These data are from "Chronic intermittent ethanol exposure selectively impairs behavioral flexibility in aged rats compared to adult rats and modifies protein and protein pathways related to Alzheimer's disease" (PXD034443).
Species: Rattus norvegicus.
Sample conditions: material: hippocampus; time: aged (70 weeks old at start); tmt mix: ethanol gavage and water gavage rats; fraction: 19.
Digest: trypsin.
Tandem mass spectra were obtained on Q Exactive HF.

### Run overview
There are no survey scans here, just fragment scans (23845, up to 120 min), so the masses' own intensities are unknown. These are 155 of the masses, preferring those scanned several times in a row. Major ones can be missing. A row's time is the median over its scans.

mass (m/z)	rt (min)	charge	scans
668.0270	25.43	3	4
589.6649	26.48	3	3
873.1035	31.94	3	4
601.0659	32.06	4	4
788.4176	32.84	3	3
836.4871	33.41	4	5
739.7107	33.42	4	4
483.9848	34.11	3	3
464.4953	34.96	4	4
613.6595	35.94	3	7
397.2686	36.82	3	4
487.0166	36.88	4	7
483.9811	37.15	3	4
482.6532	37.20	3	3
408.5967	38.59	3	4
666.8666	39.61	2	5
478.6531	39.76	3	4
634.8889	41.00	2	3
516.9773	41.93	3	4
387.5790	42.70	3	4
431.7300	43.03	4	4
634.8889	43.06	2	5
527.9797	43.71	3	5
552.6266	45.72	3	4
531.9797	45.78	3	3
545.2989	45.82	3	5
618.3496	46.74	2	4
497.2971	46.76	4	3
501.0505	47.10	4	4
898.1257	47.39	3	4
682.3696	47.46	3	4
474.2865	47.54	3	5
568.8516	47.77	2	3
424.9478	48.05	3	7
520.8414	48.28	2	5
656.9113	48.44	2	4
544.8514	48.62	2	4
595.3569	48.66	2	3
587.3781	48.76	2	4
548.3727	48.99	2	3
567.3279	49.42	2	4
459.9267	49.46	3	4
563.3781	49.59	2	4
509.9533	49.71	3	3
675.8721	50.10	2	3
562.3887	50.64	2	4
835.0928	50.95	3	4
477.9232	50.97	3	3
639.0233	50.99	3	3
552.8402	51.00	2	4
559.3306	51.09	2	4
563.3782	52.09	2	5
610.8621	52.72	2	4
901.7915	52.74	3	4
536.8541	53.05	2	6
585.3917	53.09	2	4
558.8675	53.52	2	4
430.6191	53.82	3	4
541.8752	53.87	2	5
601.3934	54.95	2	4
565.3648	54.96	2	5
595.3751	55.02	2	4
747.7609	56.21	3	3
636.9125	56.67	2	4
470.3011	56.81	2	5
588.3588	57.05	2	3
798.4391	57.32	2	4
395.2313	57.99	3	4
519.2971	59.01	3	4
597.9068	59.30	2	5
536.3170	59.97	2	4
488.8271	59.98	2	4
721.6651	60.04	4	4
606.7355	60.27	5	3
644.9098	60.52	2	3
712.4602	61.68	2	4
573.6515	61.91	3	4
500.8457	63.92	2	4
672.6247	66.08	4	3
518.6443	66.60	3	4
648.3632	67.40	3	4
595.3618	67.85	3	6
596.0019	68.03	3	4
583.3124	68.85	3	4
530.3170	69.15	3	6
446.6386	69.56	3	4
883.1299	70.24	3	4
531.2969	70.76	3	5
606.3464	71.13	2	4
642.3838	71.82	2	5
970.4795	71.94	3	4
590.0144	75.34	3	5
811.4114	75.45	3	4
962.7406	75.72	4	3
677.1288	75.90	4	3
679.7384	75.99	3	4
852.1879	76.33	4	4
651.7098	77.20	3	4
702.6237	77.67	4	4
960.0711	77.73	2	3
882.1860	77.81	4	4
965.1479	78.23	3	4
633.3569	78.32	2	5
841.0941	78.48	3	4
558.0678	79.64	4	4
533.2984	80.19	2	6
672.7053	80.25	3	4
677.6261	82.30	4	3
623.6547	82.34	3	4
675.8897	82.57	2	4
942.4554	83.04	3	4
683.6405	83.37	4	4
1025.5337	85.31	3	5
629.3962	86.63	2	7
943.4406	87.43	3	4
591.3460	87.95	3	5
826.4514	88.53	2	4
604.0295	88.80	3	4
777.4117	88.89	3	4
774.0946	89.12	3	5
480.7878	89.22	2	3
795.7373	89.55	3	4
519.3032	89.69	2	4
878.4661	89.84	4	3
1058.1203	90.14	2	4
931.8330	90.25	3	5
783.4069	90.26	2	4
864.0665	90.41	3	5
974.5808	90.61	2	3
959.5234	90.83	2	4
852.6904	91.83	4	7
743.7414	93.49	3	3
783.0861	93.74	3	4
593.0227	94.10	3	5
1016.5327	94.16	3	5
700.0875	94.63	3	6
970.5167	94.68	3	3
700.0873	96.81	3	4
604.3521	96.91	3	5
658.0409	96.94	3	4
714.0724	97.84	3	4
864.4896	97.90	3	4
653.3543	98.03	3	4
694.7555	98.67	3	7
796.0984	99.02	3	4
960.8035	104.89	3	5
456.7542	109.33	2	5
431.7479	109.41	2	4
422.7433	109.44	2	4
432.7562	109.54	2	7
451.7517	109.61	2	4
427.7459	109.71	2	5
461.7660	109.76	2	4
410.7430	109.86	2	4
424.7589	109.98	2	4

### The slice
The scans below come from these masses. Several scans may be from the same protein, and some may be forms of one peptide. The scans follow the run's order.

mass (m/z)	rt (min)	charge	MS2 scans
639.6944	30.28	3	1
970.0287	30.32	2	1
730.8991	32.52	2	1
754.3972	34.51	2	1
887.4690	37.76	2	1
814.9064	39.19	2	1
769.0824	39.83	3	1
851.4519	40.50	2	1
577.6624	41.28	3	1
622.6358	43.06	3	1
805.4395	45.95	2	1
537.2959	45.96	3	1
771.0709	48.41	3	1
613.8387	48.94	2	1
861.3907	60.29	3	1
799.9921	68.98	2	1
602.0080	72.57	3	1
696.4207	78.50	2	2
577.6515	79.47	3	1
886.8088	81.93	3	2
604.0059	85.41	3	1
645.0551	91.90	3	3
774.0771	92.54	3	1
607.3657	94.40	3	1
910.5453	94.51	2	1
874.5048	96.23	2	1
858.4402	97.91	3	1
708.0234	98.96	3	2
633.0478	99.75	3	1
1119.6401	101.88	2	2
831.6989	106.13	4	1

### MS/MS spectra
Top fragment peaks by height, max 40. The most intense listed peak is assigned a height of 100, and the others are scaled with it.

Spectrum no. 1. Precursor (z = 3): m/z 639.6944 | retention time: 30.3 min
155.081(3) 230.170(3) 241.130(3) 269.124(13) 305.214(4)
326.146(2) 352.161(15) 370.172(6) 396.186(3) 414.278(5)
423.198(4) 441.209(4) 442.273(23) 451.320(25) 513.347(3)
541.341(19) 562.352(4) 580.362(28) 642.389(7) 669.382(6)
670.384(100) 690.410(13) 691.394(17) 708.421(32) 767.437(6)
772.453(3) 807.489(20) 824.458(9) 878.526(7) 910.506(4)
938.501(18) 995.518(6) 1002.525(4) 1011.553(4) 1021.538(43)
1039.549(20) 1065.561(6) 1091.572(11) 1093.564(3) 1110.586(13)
Interpreted peaks:
y1+: 451.320
y2+: 580.362
y3+: 708.421
y4+: 807.489
y5+: 878.526
b1+: 442.273
b2+: 541.341
b3+: 670.384
b4+: 767.437
b5+: 824.458
b6+: 938.501
b7+: 1039.549
b8+: 1110.586
y2-H2O+: 562.352
y3-H2O+: 690.410
y3-NH3+: 691.394
b7-H2O+: 1021.538
b8-NH3+: 1093.564
a1+: 414.278
a2+: 513.347
a3+: 642.389
a6+: 910.506
a7+: 1011.553
internal PG: 155.081
internal PGN: 269.124
internal PGNT: 370.172
internal PGNTA: 441.209
intact tag: 305.214
Ranking:
- (+304.21)-HVEPGNTAVQEK(+304.21) (confidence 99%)

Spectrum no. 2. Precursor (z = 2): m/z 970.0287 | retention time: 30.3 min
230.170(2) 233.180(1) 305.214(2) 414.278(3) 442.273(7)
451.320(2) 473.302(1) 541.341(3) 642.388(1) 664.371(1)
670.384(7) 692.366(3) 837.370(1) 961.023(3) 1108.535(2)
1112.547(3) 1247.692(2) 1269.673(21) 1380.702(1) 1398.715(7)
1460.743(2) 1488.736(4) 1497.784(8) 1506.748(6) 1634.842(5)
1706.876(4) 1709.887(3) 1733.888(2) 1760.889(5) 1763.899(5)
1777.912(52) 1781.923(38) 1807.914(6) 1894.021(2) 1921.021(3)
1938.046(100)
Interpreted peaks:
y1+: 451.320
y9+: 1269.673
y10+: 1398.715
y11+: 1497.784
b1+: 442.273
b2+: 541.341
b3+: 670.384
b11+: 1488.736
y10-H2O+: 1380.702
a1+: 414.278
a3+: 642.388
a11+: 1460.743
prec-H2O++: 961.023
intact tag: 305.214
Ranking:
- (+304.21)-HVEPGNTAVQEK(+304.21) plus a sodium ion in place of a proton (+21.982 Da), site not determined (confidence 40%)

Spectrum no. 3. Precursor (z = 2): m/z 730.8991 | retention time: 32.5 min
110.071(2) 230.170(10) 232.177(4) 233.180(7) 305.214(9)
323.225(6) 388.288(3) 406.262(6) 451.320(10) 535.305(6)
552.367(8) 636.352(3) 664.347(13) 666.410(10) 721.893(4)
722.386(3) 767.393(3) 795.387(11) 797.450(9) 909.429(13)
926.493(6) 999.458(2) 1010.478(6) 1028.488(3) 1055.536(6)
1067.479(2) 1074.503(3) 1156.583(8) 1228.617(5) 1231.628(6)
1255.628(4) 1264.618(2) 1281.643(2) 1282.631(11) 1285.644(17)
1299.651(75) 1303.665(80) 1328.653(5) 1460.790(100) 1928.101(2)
Interpreted peaks:
y1+: 451.320
y2+: 552.367
y3+: 666.410
y4+: 797.450
y5+: 926.493
y6+: 1055.536
b1+: 406.262
b2+: 535.305
b3+: 664.347
b4+: 795.387
b5+: 909.429
b6+: 1010.478
a3+: 636.352
a4+: 767.393
prec-H2O++: 721.893
prec-NH3++: 722.386
prec+: 1460.790
intact tag: 305.214
Ranking:
- (+304.21)-TEEMNTK(+304.21) (confidence 99%)

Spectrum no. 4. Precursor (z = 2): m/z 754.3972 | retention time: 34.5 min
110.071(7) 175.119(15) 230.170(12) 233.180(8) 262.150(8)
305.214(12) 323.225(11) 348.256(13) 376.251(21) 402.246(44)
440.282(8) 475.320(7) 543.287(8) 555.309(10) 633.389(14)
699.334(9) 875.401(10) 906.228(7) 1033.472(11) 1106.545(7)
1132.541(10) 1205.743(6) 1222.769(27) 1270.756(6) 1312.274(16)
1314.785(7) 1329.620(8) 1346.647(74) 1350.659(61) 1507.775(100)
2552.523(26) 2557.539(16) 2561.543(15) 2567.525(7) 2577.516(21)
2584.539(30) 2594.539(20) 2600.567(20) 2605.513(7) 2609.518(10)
Interpreted peaks:
y1+: 175.119
y4+: 402.246
y8+: 875.401
y10+: 1033.472
y11+: 1132.541
b1+: 376.251
b2+: 475.320
b4+: 633.389
b8+: 1106.545
a1+: 348.256
prec+: 1507.775
intact tag: 305.214
Ranking:
- (+304.21)-AVGTPC(+57.02)TN(+0.98)GAVR (confidence 80%)

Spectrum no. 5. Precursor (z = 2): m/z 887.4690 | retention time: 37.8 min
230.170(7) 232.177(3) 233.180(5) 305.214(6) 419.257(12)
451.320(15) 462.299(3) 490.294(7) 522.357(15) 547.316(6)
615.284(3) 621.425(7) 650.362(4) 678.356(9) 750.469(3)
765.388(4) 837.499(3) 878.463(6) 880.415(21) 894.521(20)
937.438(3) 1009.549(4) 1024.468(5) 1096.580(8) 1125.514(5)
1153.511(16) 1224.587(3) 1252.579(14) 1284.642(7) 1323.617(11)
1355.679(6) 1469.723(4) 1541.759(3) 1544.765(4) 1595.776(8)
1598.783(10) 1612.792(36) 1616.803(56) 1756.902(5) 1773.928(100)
Interpreted peaks:
y1+: 451.320
y2+: 522.357
y3+: 621.425
y4+: 750.469
y5+: 837.499
y6+: 894.521
y7+: 1009.549
y8+: 1096.580
y10+: 1284.642
y11+: 1355.679
b1+: 419.257
b2+: 490.294
b3+: 547.316
b4+: 678.356
b5+: 765.388
b6+: 880.415
b7+: 937.438
b8+: 1024.468
b9+: 1153.511
b10+: 1252.579
b11+: 1323.617
a2+: 462.299
a4+: 650.362
a9+: 1125.514
a10+: 1224.587
prec-H2O++: 878.463
prec+: 1773.928
intact tag: 305.214
Ranking:
- (+304.21)-NAGMSDGSEVAK(+304.21) (confidence 99%)

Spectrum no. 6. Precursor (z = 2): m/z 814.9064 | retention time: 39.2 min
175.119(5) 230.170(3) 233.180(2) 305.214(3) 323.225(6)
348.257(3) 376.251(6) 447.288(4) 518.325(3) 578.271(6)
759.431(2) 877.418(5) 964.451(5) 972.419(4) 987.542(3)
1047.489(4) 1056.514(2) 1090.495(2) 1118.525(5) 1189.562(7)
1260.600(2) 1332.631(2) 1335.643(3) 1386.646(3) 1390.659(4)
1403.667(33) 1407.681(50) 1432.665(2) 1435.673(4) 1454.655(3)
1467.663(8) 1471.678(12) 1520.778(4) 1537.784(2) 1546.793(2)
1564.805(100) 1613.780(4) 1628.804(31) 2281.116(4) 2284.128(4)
Interpreted peaks:
y1+: 175.119
y5+: 578.271
y8+: 877.418
y9+: 964.451
b1+: 376.251
b2+: 447.288
b3+: 518.325
y10-CH4SO+: 1047.489
y11-CH4SO+: 1118.525
y12-CH4SO+: 1189.562
b6-CH4SO+: 759.431
b8-CH4SO+: 987.542
a1+: 348.257
prec+: 1628.804
intact tag: 305.214
Ranking:
- (+304.21)-AAAM(+15.99)SAVEAATC(+57.02)R (confidence 90%)

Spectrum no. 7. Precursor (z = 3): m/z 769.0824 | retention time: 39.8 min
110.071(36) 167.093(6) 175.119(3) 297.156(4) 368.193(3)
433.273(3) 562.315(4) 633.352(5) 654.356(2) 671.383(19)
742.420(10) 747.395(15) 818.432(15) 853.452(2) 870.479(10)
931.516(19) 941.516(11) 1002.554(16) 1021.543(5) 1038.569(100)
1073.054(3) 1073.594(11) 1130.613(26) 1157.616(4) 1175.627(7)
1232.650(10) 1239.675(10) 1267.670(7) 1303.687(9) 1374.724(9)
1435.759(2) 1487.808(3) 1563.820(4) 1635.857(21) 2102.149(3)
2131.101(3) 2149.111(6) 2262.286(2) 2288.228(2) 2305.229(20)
Interpreted peaks:
y1+: 175.119
y6+: 671.383
y7+: 742.420
y8+: 870.479
y9+: 941.516
y10+: 1038.569
y11+: 1175.627
y12+: 1232.650
y13+: 1303.687
y14+: 1374.724
y15+: 1487.808
b1+: 433.273
b2+: 562.315
b3+: 633.352
b4+: 747.395
b5+: 818.432
b6+: 931.516
b7+: 1002.554
b8+: 1073.594
b9+: 1130.613
b10+: 1267.670
b12+: 1435.759
b13+: 1563.820
y6-NH3+: 654.356
y8-NH3+: 853.452
y10-NH3+: 1021.543
y11-H2O+: 1157.616
a10+: 1239.675
prec+: 2305.229
internal PAQ: 297.156
internal PAQA: 368.193
immonium H: 110.071
Ranking:
- (+304.21)-QEANALAAGHPAQAPAINTR (confidence 99%)

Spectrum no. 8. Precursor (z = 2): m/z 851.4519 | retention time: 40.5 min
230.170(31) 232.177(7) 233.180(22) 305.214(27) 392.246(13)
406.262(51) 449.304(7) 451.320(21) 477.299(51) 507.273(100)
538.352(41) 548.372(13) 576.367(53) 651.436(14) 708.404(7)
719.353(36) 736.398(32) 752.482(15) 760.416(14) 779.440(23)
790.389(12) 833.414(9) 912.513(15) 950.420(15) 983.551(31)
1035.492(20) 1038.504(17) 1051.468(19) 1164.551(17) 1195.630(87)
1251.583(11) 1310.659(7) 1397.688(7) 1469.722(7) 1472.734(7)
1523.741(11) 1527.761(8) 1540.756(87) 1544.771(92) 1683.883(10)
Interpreted peaks:
y1+: 451.320
y2+: 538.352
y3+: 651.436
y4+: 752.482
y5+: 912.513
y6+: 983.551
y8+: 1195.630
y9+: 1310.659
b1+: 392.246
b2+: 507.273
b4+: 719.353
b5+: 790.389
b6+: 950.420
b7+: 1051.468
b8+: 1164.551
b9+: 1251.583
intact tag: 305.214
Ranking:
- (+304.21)-SDPDAC(+57.02)TISK(+304.21) (confidence 99%)

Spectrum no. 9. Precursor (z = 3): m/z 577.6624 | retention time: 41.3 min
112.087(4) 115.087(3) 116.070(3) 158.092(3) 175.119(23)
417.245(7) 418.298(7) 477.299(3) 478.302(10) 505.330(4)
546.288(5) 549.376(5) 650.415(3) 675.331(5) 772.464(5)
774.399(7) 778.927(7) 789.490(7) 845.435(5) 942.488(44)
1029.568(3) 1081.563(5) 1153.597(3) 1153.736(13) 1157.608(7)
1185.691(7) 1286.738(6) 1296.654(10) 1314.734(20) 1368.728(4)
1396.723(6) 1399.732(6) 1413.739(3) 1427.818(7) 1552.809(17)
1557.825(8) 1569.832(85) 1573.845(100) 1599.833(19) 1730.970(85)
Interpreted peaks:
y1+: 175.119
y3+: 417.245
y4+: 546.288
y5+: 675.331
y6+: 774.399
y7+: 845.435
y8+: 942.488
b1+: 418.298
b2+: 505.330
b4+: 789.490
b8+: 1185.691
b9+: 1314.734
b10+: 1427.818
b11++: 778.927
y1-NH3+: 158.092
y9-NH3+: 1081.563
y11-NH3+: 1296.654
b4-NH3+: 772.464
a9+: 1286.738
prec+: 1730.970
immonium R-NH3: 112.087
Ranking:
- (+304.21)-LSQRPAVEELER (confidence 99%)

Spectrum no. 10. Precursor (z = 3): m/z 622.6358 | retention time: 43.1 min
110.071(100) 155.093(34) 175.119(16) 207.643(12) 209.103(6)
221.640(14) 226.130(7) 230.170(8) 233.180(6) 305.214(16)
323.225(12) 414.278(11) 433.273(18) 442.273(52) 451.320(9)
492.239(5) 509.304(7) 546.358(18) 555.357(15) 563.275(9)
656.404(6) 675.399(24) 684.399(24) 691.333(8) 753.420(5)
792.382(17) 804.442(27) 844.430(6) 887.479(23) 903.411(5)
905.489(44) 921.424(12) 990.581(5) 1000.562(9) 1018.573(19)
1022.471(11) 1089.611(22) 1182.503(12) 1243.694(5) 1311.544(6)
Interpreted peaks:
y1+: 175.119
y3+: 492.239
y4+: 563.275
y5+: 691.333
y6+: 792.382
y7+: 921.424
y8+: 1022.471
y9+: 1182.503
y10+: 1311.544
b1+: 442.273
b1++: 221.640
b2+: 555.357
b3+: 684.399
b4+: 844.430
y7-H2O+: 903.411
a1+: 414.278
a3+: 656.404
immonium H: 110.071
intact tag: 305.214
Ranking:
- (+304.21)-HLEC(+57.02)TETQAWMR (confidence 99%)

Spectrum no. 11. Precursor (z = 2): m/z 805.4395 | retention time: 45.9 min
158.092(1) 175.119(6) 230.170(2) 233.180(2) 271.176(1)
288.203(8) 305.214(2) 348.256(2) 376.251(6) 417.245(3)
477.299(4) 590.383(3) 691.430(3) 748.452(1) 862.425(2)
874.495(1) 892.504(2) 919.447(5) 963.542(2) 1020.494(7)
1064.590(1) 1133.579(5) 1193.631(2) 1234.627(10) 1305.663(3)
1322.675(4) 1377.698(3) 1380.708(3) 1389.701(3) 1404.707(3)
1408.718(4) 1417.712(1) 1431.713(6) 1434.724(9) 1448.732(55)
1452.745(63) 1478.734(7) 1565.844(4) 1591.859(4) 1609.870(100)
Interpreted peaks:
y1+: 175.119
y2+: 288.203
y3+: 417.245
y8+: 862.425
y9+: 919.447
y10+: 1020.494
y11+: 1133.579
y12+: 1234.627
b1+: 376.251
b2+: 477.299
b3+: 590.383
b4+: 691.430
b5+: 748.452
b7+: 892.504
b8+: 963.542
b9+: 1064.590
b10+: 1193.631
b11+: 1322.675
y1-NH3+: 158.092
y2-NH3+: 271.176
b7-H2O+: 874.495
a1+: 348.256
prec+: 1609.870
intact tag: 305.214
Ranking:
- (+304.21)-ATLTGGSATEELR (confidence 99%)

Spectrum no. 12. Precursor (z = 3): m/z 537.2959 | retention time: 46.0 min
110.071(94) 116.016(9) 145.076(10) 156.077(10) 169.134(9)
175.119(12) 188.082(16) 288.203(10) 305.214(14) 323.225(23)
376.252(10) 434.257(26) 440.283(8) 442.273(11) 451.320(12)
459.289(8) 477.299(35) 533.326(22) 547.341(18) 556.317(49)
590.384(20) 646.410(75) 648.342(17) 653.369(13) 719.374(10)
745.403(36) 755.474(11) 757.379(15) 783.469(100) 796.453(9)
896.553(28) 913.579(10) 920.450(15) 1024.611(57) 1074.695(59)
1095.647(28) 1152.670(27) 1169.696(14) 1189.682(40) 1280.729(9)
Same neutral mass as scan 11, at another charge and at about the same time. Recurring here: scan 11's b1+, b2+, b3+, y1+ and y2+.
Interpreted peaks:
y1+: 175.119
y2+: 288.203
b1+: 376.252
b2+: 477.299
b3+: 590.384
b2-H2O+: 459.289
intact tag: 305.214
Ranking:
- (+304.21)-ATLTGGSATEELR (confidence 90%)

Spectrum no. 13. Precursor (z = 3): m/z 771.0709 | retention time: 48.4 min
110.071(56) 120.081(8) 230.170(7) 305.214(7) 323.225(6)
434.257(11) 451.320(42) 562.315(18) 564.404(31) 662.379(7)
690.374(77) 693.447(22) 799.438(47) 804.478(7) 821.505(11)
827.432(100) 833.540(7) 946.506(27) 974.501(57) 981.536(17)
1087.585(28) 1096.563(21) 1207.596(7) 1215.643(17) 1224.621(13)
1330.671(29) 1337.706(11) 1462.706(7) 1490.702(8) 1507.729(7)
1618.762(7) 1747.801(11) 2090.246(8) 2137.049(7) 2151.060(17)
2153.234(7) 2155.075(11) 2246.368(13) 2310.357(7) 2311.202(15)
Interpreted peaks:
y1+: 451.320
y2+: 564.404
y3+: 693.447
y4+: 821.505
y5+: 981.536
y6+: 1096.563
y7+: 1224.621
y8+: 1337.706
b1+: 434.257
b2+: 562.315
b3+: 690.374
b4+: 827.432
b5+: 974.501
b6+: 1087.585
b7+: 1215.643
b8+: 1330.671
b9+: 1490.702
b10+: 1618.762
b11+: 1747.801
y4-NH3+: 804.478
y7-NH3+: 1207.596
a3+: 662.379
a4+: 799.438
a5+: 946.506
a9+: 1462.706
prec+: 2311.202
immonium H: 110.071
immonium F: 120.081
intact tag: 305.214
Ranking:
- (+304.21)-EQQHFLQDC(+57.02)QELK(+304.21) (confidence 99%)

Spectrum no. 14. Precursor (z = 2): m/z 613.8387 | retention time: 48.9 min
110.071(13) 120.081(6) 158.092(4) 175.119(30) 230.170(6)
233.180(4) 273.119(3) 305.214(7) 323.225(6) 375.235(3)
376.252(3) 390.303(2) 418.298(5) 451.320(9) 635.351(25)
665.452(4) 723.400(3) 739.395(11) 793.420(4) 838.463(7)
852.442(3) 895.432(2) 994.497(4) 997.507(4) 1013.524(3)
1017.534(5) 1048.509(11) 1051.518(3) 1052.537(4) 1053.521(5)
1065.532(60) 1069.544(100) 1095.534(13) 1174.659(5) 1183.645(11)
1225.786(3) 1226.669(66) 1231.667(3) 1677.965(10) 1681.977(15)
Interpreted peaks:
y1+: 175.119
y5+: 635.351
b1+: 376.252
b4+: 739.395
b5+: 838.463
y1-NH3+: 158.092
y2-NH3+: 273.119
prec+: 1226.669
immonium F: 120.081
intact tag: 305.214
Ranking:
- (+304.21)-ATDFVVDR (confidence 80%)

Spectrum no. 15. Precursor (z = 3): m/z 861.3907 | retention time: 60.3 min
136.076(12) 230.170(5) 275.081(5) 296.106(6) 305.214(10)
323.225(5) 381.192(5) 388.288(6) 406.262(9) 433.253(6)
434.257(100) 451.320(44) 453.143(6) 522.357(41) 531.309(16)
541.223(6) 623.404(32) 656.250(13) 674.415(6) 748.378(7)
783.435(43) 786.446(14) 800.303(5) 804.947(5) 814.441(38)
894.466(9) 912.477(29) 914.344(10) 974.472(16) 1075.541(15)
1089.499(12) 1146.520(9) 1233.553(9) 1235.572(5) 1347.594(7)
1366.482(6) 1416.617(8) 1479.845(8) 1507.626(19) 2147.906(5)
Interpreted peaks:
y1+: 451.320
y2+: 522.357
y3+: 623.404
y4+: 783.435
y5+: 912.477
y6+: 1075.541
y7+: 1235.572
b1+: 434.257
b2+: 531.309
b4+: 814.441
b5+: 974.472
b6+: 1089.499
b7+: 1146.520
b8+: 1233.553
b9+: 1347.594
b10+: 1507.626
y5-H2O+: 894.466
a1+: 406.262
a4+: 786.446
internal NC(+57.02): 275.081
internal PPW: 381.192
internal C(+57.02)YE: 453.143
internal PPWC(+57.02): 541.223
internal PPWC(+57.02)D: 656.250
immonium Y: 136.076
intact tag: 305.214
Ranking:
- (+304.21)-EPPWC(+57.02)DGSNC(+57.02)YEC(+57.02)TAK(+304.21) (confidence 99%)

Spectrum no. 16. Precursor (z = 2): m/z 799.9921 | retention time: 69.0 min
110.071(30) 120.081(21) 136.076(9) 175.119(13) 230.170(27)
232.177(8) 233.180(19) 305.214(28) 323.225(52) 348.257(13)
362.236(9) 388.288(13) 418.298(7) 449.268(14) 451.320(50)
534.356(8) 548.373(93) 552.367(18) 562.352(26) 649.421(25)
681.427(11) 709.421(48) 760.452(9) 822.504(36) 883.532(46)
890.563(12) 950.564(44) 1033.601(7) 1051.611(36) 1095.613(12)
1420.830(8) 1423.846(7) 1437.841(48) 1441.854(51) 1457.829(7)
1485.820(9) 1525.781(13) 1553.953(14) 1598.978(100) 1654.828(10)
Interpreted peaks:
y1+: 451.320
y2+: 548.373
y3+: 649.421
y5+: 890.563
b1+: 362.236
b2+: 449.268
b3+: 562.352
b4+: 709.421
b5+: 822.504
b6+: 950.564
b7+: 1051.611
y4-NH3+: 760.452
b7-H2O+: 1033.601
a3+: 534.356
a4+: 681.427
prec+: 1598.978
immonium F: 120.081
intact tag: 305.214
Ranking:
- (+304.21)-GSLFLQTPK(+304.21) (confidence 99%)

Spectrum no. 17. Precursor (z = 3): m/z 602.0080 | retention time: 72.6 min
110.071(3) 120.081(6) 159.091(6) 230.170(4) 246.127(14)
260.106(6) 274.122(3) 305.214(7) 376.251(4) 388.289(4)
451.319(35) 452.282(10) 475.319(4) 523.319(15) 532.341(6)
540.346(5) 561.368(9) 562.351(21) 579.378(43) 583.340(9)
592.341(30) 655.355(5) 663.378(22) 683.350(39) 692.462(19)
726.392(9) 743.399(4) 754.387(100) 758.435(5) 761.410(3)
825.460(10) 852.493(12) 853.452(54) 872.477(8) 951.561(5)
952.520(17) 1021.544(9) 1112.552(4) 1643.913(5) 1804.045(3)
Interpreted peaks:
y1+: 451.319
y2+: 579.378
y3+: 692.462
y4+: 852.493
y5+: 951.561
b1+: 452.282
b2+: 523.319
b3+: 683.350
b4+: 754.387
b5+: 853.452
b6+: 952.520
b7+: 1112.552
y2-H2O+: 561.368
y2-NH3+: 562.351
a3+: 655.355
a4+: 726.392
a5+: 825.460
internal C(+57.02)I-CO: 246.127
internal VC(+57.02): 260.106
internal C(+57.02)I: 274.122
immonium F: 120.081
intact tag: 305.214
Ranking:
- (+304.21)-FAC(+57.02)AVVC(+57.02)IQK(+304.21) (confidence 99%)

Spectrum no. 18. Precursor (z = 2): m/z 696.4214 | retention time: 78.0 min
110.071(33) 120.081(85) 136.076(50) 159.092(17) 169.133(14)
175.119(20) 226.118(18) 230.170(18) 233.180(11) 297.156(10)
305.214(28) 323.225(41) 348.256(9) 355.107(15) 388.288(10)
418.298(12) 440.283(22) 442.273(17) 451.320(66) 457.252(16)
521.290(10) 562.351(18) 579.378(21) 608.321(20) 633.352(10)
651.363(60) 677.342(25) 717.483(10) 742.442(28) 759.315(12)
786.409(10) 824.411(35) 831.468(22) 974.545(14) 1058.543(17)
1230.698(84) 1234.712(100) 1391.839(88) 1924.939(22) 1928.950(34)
Interpreted peaks:
y1+: 175.119
y8+: 974.545
b1+: 418.298
b4+: 717.483
prec+: 1391.839
intact tag: 305.214
Ranking:
- (+304.21)-ISLVC(+57.02)QIVR (confidence 90%)

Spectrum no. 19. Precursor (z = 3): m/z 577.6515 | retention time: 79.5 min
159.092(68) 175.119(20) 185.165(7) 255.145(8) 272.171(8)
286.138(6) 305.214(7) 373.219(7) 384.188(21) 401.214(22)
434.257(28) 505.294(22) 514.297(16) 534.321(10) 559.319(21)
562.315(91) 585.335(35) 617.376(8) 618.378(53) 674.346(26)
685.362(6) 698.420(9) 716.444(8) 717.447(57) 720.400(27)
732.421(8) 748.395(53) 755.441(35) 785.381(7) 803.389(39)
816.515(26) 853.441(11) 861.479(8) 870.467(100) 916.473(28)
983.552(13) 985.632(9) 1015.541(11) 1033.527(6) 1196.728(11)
Interpreted peaks:
y1+: 175.119
y3+: 401.214
y4+: 514.297
y5+: 585.335
y6+: 698.420
y7+: 755.441
y8+: 870.467
y9+: 983.552
b1+: 434.257
b2+: 562.315
b3+: 748.395
b4+: 861.479
b6+: 1033.527
y3-NH3+: 384.188
y8-NH3+: 853.441
a2+: 534.321
a3+: 720.400
internal LN(+0.98)G: 286.138
immonium W: 159.092
intact tag: 305.214
Ranking:
- (+304.21)-EQWLN(+0.98)GLALPER (confidence 99%)

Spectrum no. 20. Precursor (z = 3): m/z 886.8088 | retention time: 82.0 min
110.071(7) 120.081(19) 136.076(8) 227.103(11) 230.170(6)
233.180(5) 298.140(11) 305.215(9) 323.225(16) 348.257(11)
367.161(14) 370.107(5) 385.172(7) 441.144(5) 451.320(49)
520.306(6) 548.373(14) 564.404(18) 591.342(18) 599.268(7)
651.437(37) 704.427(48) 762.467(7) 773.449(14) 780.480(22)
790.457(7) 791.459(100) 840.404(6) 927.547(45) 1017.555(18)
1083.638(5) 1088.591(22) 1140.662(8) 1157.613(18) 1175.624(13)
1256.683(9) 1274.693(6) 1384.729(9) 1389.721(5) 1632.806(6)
Interpreted peaks:
y1+: 451.320
y2+: 564.404
y3+: 651.437
y4+: 780.480
y5+: 927.547
y7+: 1083.638
y8+: 1140.662
y10+: 1384.729
b2+: 520.306
b3+: 591.342
b4+: 704.427
b5+: 791.459
b7+: 1017.555
b8+: 1088.591
b9+: 1175.624
b10+: 1274.693
b11+: 1389.721
b14+: 1632.806
y4-H2O+: 762.467
b5-H2O+: 773.449
b9-H2O+: 1157.613
b10-H2O+: 1256.683
internal PE: 227.103
internal PEA: 298.140
internal SPEA: 385.172
internal PEASVD: 599.268
immonium F: 120.081
intact tag: 305.215
Ranking:
- (+304.21)-SQALSPEASVDEGGVFESLK(+304.21) (confidence 99%)

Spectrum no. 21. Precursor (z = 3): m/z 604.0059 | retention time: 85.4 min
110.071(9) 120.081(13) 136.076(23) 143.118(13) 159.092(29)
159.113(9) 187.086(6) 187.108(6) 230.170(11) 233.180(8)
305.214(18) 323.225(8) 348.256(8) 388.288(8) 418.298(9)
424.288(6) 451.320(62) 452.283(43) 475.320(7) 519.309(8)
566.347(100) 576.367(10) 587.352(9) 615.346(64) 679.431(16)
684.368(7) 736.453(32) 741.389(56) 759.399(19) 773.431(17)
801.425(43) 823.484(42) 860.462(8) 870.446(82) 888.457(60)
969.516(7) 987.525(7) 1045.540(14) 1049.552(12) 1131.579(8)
Interpreted peaks:
y1+: 451.320
y2+: 566.347
y3+: 679.431
y4+: 736.453
y5+: 823.484
b1+: 452.283
b2+: 615.346
b3+: 801.425
b4+: 888.457
b5+: 987.525
b7+: 1131.579
b4-H2O+: 870.446
b5-H2O+: 969.516
a1+: 424.288
a2+: 587.352
a3+: 773.431
a4+: 860.462
internal SV-CO: 159.113
internal SV: 187.108
immonium F: 120.081
immonium Y: 136.076
immonium W: 159.092
intact tag: 305.214
Ranking:
- (+304.21)-FYWSVSGLDK(+304.21) (confidence 99%)

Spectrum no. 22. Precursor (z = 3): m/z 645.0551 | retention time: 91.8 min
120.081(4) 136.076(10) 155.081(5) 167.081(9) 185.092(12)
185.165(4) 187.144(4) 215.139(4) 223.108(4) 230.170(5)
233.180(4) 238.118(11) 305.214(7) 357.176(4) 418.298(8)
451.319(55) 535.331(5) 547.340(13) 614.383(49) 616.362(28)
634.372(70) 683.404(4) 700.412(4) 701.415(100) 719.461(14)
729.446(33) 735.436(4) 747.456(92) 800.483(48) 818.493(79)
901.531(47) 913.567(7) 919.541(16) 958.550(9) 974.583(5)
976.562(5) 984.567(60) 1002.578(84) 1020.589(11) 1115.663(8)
Interpreted peaks:
y1+: 451.319
y2+: 614.383
y3+: 701.415
y4+: 800.483
y5+: 913.567
y7+: 1115.663
b1+: 418.298
b2+: 547.340
b3+: 634.372
b4+: 747.456
b5+: 818.493
b6+: 919.541
b7+: 1020.589
y3-H2O+: 683.404
b3-H2O+: 616.362
b4-H2O+: 729.446
b6-H2O+: 901.531
b7-H2O+: 1002.578
a4+: 719.461
internal TL-CO: 187.144
internal TL: 215.139
immonium Y: 136.076
intact tag: 305.214
Ranking:
- (+304.21)-LESIATTLVSYK(+304.21) (confidence 99%)

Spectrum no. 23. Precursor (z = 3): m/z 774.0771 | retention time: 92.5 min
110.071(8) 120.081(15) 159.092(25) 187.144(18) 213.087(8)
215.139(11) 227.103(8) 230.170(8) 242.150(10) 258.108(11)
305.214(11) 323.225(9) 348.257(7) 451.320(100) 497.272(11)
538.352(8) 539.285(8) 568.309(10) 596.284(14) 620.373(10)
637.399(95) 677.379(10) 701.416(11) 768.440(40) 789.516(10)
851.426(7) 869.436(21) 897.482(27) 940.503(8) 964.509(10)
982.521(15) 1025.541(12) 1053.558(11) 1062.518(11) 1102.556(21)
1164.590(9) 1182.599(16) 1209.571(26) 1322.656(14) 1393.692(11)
Interpreted peaks:
y1+: 451.320
y2+: 637.399
y3+: 768.440
y4+: 897.482
y5+: 1025.541
b2+: 215.139
b10+: 869.436
b11+: 982.521
b12+: 1053.558
b13+: 1182.599
y2-NH3+: 620.373
b6-H2O+: 497.272
b7-H2O+: 568.309
b10-H2O+: 851.426
b11-H2O+: 964.509
b13-H2O+: 1164.590
a2+: 187.144
internal PE: 227.103
internal LQ: 242.150
internal QE: 258.108
immonium W: 159.092
intact tag: 305.214
Ranking:
- TLGTAAAGPELAELQEMWK(+304.21) (confidence 99%)

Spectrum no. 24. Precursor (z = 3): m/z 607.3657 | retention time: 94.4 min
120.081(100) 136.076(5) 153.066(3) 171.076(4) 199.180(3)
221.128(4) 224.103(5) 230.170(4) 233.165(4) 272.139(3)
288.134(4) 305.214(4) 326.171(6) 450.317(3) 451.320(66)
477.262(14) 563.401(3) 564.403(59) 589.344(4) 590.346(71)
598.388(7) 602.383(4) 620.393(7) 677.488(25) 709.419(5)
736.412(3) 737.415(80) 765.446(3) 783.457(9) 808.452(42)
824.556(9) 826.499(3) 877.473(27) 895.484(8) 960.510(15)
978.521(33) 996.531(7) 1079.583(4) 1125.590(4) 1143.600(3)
Interpreted peaks:
y1+: 451.320
y2+: 564.403
y3+: 677.488
y4+: 824.556
b2+: 477.262
b3+: 590.346
b4+: 737.415
b5+: 808.452
b6+: 895.484
b7+: 996.531
b8+: 1143.600
b6-H2O+: 877.473
b7-H2O+: 978.521
b8-H2O+: 1125.590
a4+: 709.419
immonium F: 120.081
intact tag: 305.214
Ranking:
- (+304.21)-GDLFASTFLIK(+304.21) (confidence 99%)

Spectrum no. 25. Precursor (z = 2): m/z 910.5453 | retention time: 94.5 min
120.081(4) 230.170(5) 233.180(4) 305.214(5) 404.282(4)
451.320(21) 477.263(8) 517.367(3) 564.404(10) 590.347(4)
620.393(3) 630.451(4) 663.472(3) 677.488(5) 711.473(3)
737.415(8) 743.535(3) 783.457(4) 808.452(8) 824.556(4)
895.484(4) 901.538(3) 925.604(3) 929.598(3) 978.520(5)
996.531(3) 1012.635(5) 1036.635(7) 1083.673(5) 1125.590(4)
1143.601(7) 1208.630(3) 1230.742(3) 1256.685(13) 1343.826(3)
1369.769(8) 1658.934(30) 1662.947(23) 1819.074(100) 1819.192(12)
The same neutral mass as scan 24, in a different charge state and at about the same time. Recurring here: scan 24's b5+, b6+, b7+, b8+, y1+, y2+, y3+ and y4+.
Interpreted peaks:
y1+: 451.320
y2+: 564.404
y3+: 677.488
y4+: 824.556
y5+: 925.604
y6+: 1012.635
y7+: 1083.673
y8+: 1230.742
y9+: 1343.826
b2+: 477.263
b3+: 590.347
b4+: 737.415
b5+: 808.452
b6+: 895.484
b7+: 996.531
b8+: 1143.601
b9+: 1256.685
b10+: 1369.769
b7-H2O+: 978.520
b8-H2O+: 1125.590
prec-H2O++: 901.538
immonium F: 120.081
intact tag: 305.214
Ranking:
- (+304.21)-GDLFASTFLIK(+304.21) (confidence 99%)

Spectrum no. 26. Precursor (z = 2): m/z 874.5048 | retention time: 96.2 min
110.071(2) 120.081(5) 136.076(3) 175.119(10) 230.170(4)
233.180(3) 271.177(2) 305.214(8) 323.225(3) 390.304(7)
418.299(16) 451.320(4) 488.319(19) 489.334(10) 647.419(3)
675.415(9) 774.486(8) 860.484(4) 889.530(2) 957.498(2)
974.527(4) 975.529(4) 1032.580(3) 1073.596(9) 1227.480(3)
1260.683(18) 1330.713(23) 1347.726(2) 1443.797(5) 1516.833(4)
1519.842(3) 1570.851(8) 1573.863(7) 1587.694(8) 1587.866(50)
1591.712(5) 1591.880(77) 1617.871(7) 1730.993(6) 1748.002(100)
Interpreted peaks:
y1+: 175.119
y4+: 488.319
y8+: 860.484
y9+: 974.527
y10+: 1073.596
y12+: 1330.713
b1+: 418.299
b2+: 489.334
b3+: 675.415
b4+: 774.486
b7+: 1032.580
b9+: 1260.683
b10+: 1347.726
y2-NH3+: 271.177
y9-NH3+: 957.498
a1+: 390.304
a3+: 647.419
prec+: 1748.002
intact tag: 305.214
y9+ iso1: 975.529
Ranking:
- (+304.21)-LAWVNSGLDSILR (confidence 99%)

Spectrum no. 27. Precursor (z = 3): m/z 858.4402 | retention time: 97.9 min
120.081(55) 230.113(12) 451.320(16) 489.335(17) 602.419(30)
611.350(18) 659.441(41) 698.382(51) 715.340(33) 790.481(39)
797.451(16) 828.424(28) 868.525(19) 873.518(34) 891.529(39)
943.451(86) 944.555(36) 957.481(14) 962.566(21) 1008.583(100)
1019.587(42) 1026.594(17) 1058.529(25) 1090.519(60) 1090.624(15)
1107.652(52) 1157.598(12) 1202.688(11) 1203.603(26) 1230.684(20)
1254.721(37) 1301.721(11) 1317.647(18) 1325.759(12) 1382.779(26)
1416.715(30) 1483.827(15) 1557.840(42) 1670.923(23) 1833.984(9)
Interpreted peaks:
y1+: 451.320
y2+: 611.350
y3+: 698.382
y4+: 797.451
y5+: 957.481
y6+: 1058.529
y7+: 1157.598
b3+: 715.340
b4+: 828.424
b5+: 943.451
b6+: 1090.519
b7+: 1203.603
b8+: 1317.647
b9+: 1416.715
immonium F: 120.081
Ranking:
- (+304.21)-C(+57.02)SYIDFLNVVTC(+57.02)VSC(+57.02)K(+304.21) (confidence 99%)

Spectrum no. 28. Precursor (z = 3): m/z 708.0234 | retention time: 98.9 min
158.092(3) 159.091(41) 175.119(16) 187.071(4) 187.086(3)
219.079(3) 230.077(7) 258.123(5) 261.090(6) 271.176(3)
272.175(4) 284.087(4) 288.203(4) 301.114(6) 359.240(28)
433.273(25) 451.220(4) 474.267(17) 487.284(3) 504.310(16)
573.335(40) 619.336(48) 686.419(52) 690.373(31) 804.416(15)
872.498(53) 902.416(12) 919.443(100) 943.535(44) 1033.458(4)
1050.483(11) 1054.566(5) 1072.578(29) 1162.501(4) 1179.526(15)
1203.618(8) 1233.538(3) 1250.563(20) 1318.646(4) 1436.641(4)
Interpreted peaks:
y1+: 175.119
y2+: 288.203
y3+: 359.240
y4+: 474.267
y5+: 573.335
y6+: 686.419
y7+: 872.498
y8+: 943.535
y9+: 1072.578
y10+: 1203.618
y11+: 1318.646
b1+: 433.273
b2+: 504.310
b3+: 619.336
b4+: 690.373
b5+: 804.416
b6+: 919.443
b7+: 1050.483
b8+: 1179.526
b9+: 1250.563
b10+: 1436.641
y1-NH3+: 158.092
y2-NH3+: 271.176
y9-H2O+: 1054.566
b2-NH3+: 487.284
b6-NH3+: 902.416
b7-NH3+: 1033.458
b8-NH3+: 1162.501
b9-NH3+: 1233.538
internal AD: 187.071
internal ND: 230.077
internal AW: 258.123
internal ME: 261.090
internal DAN: 301.114
immonium W: 159.091
Ranking:
- (+304.21)-QADANDMEAWLVDALR (confidence 99%)

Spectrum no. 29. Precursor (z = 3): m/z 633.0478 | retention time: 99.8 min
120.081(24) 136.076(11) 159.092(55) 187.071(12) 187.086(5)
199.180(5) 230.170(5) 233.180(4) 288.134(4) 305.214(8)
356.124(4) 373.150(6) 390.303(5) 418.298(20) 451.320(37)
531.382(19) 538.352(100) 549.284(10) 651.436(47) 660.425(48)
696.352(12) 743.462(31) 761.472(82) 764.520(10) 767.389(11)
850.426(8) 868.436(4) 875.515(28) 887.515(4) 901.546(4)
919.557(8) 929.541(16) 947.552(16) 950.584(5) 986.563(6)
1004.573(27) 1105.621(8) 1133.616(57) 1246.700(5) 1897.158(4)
Interpreted peaks:
y1+: 451.320
y2+: 538.352
y3+: 651.436
y4+: 764.520
y6+: 950.584
b1+: 418.298
b2+: 531.382
b3+: 660.425
b4+: 761.472
b5+: 947.552
b6+: 1004.573
b7+: 1133.616
b8+: 1246.700
b4-H2O+: 743.462
b5-H2O+: 929.541
b6-H2O+: 986.563
a1+: 390.303
a5+: 919.557
a7+: 1105.621
internal GE: 187.071
internal TW: 288.134
internal WGE: 373.150
immonium W: 159.092
intact tag: 305.214
Ranking:
- (+304.21)-ILETWGELLSK(+304.21) (confidence 99%)

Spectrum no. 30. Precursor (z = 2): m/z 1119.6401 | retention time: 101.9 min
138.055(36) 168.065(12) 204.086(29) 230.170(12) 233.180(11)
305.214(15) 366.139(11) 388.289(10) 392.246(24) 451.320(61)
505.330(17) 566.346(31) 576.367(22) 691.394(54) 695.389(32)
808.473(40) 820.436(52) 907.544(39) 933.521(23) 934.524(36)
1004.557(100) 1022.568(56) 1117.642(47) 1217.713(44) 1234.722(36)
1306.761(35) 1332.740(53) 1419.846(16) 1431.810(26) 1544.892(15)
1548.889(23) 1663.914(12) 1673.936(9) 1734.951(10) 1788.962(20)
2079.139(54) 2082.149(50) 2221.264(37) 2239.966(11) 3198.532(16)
Interpreted peaks:
y1+: 451.320
y2+: 566.346
y3+: 695.389
y4+: 808.473
y5+: 907.544
y6+: 1022.568
y8+: 1234.722
b1+: 392.246
b2+: 505.330
b3+: 576.367
b4+: 691.394
b5+: 820.436
b6+: 933.521
b7+: 1004.557
b8+: 1117.642
intact tag: 305.214
Ranking:
- (+304.21)-SLADELALVDVLEDK(+304.21) (confidence 99%)

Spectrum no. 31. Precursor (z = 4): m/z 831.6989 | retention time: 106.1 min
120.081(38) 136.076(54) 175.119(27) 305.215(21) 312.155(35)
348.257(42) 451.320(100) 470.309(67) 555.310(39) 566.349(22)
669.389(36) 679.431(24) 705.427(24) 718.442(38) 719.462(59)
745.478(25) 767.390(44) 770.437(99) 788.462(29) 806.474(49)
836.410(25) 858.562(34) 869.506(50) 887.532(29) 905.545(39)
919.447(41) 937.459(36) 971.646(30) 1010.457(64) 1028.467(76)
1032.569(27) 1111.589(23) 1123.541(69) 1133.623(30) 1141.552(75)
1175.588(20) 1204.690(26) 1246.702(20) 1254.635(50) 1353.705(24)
Interpreted peaks:
y1+: 451.320
y2+: 669.389
y3+: 770.437
y4+: 869.506
y5+: 1032.569
y6+: 1133.623
y7+: 1246.702
b2+: 555.310
b4+: 767.390
b6+: 1028.467
b7+: 1141.552
b8+: 1254.635
b9+: 1353.705
b6-H2O+: 1010.457
b7-H2O+: 1123.541
internal PVD: 312.155
immonium Y: 136.076
intact tag: 305.215
Ranking:
- (+304.21)-YSPDC(+57.02)TIIVVSNPVDILTYVTW(+31.99)K(+304.21) (confidence 90%)

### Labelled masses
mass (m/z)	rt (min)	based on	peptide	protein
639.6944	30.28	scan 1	(+304.21)-HVEPGNTAVQEK(+304.21)	Hagh
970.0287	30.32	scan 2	(+304.21)-HVEPGNTAVQEK(+304.21) with a sodium ion in place of a proton (+21.982 Da) (unlocalised) (only a guess)	Hagh, if the peptide is right
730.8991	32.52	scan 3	(+304.21)-TEEMNTK(+304.21)	Ppfia2
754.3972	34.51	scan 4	(+304.21)-AVGTPC(+57.02)TN(+0.98)GAVR (uncertain)	Htr1a, if the peptide is right
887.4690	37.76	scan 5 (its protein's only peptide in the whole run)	(+304.21)-NAGMSDGSEVAK(+304.21)	Hint2 (rests on one peptide)
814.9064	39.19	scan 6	(+304.21)-AAAM(+15.99)SAVEAATC(+57.02)R	Pycr3
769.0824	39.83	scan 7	(+304.21)-QEANALAAGHPAQAPAINTR	Sptbn2
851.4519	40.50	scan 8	(+304.21)-SDPDAC(+57.02)TISK(+304.21)	Htr1a
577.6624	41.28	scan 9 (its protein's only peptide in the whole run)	(+304.21)-LSQRPAVEELER	Phactr3 (rests on one peptide)
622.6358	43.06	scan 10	(+304.21)-HLEC(+57.02)TETQAWMR	Sptbn2
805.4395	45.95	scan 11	(+304.21)-ATLTGGSATEELR	Sorcs3
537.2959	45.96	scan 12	(+304.21)-ATLTGGSATEELR	Sorcs3
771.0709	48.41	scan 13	(+304.21)-EQQHFLQDC(+57.02)QELK(+304.21)	Sptbn2
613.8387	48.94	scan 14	(+304.21)-ATDFVVDR (uncertain)	Idh2, if the peptide is right
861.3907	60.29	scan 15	(+304.21)-EPPWC(+57.02)DGSNC(+57.02)YEC(+57.02)TAK(+304.21)	Ankfy1
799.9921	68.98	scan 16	(+304.21)-GSLFLQTPK(+304.21)	Ldhb
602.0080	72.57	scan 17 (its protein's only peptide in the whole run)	(+304.21)-FAC(+57.02)AVVC(+57.02)IQK(+304.21)	Abce1 (rests on one peptide)
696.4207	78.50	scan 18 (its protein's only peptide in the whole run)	(+304.21)-ISLVC(+57.02)QIVR	Dock5 (rests on one peptide)
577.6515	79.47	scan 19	(+304.21)-EQWLN(+0.98)GLALPER	Sptbn2
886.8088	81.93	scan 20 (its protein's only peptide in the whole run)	(+304.21)-SQALSPEASVDEGGVFESLK(+304.21)	Uncharacterized protein RGD1560195_predicted (A6J1L8) (rests on one peptide)
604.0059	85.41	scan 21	(+304.21)-FYWSVSGLDK(+304.21)	Sorcs3
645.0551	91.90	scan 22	(+304.21)-LESIATTLVSYK(+304.21)	Ankfy1
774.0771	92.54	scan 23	TLGTAAAGPELAELQEMWK(+304.21)	Sptbn2
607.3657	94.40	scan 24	(+304.21)-GDLFASTFLIK(+304.21)	Ankfy1
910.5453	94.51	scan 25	(+304.21)-GDLFASTFLIK(+304.21)	Ankfy1
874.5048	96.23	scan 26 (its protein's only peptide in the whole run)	(+304.21)-LAWVNSGLDSILR	Il6st (rests on one peptide)
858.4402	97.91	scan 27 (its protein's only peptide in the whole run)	(+304.21)-C(+57.02)SYIDFLNVVTC(+57.02)VSC(+57.02)K(+304.21)	Ntng2 (rests on one peptide)
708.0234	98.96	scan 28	(+304.21)-QADANDMEAWLVDALR	Sptbn2
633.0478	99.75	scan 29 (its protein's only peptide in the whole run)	(+304.21)-ILETWGELLSK(+304.21)	Rabgap1 (rests on one peptide)
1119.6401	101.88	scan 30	(+304.21)-SLADELALVDVLEDK(+304.21)	Ldhb
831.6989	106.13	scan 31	(+304.21)-YSPDC(+57.02)TIIVVSNPVDILTYVTW(+31.99)K(+304.21)	Ldhb

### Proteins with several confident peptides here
- Scans 7, 10, 13, 19, 23 and 28: 6 peptides of Spectrin beta chain, non-erythrocytic 2 (Sptbn2, Q9QWN8). These scans cover residues 753-768, 872-883, 964-975, 1020-1039, 1279-1291 and 1553-1571 of its 2388 residues.
- Scans 11, 12 and 21: 2 peptides of VPS10 domain-containing receptor SorCS3 (Sorcs3, D4A2I9). These scans cover residues 167-179 and 338-347 of its 1219 residues.
- Scans 15, 22, 24 and 25: 3 peptides of Ankyrin repeat and FYVE domain containing 1 (Ankfy1, A0A8I5Y6Q8). These scans cover residues 278-289, 310-320 and 1111-1126 of its 1179 residues.
- Scans 16, 30 and 31: 3 peptides of L-lactate dehydrogenase B chain (Ldhb, P42123). These scans cover residues 44-58, 69-77 and 128-150 of its 334 residues.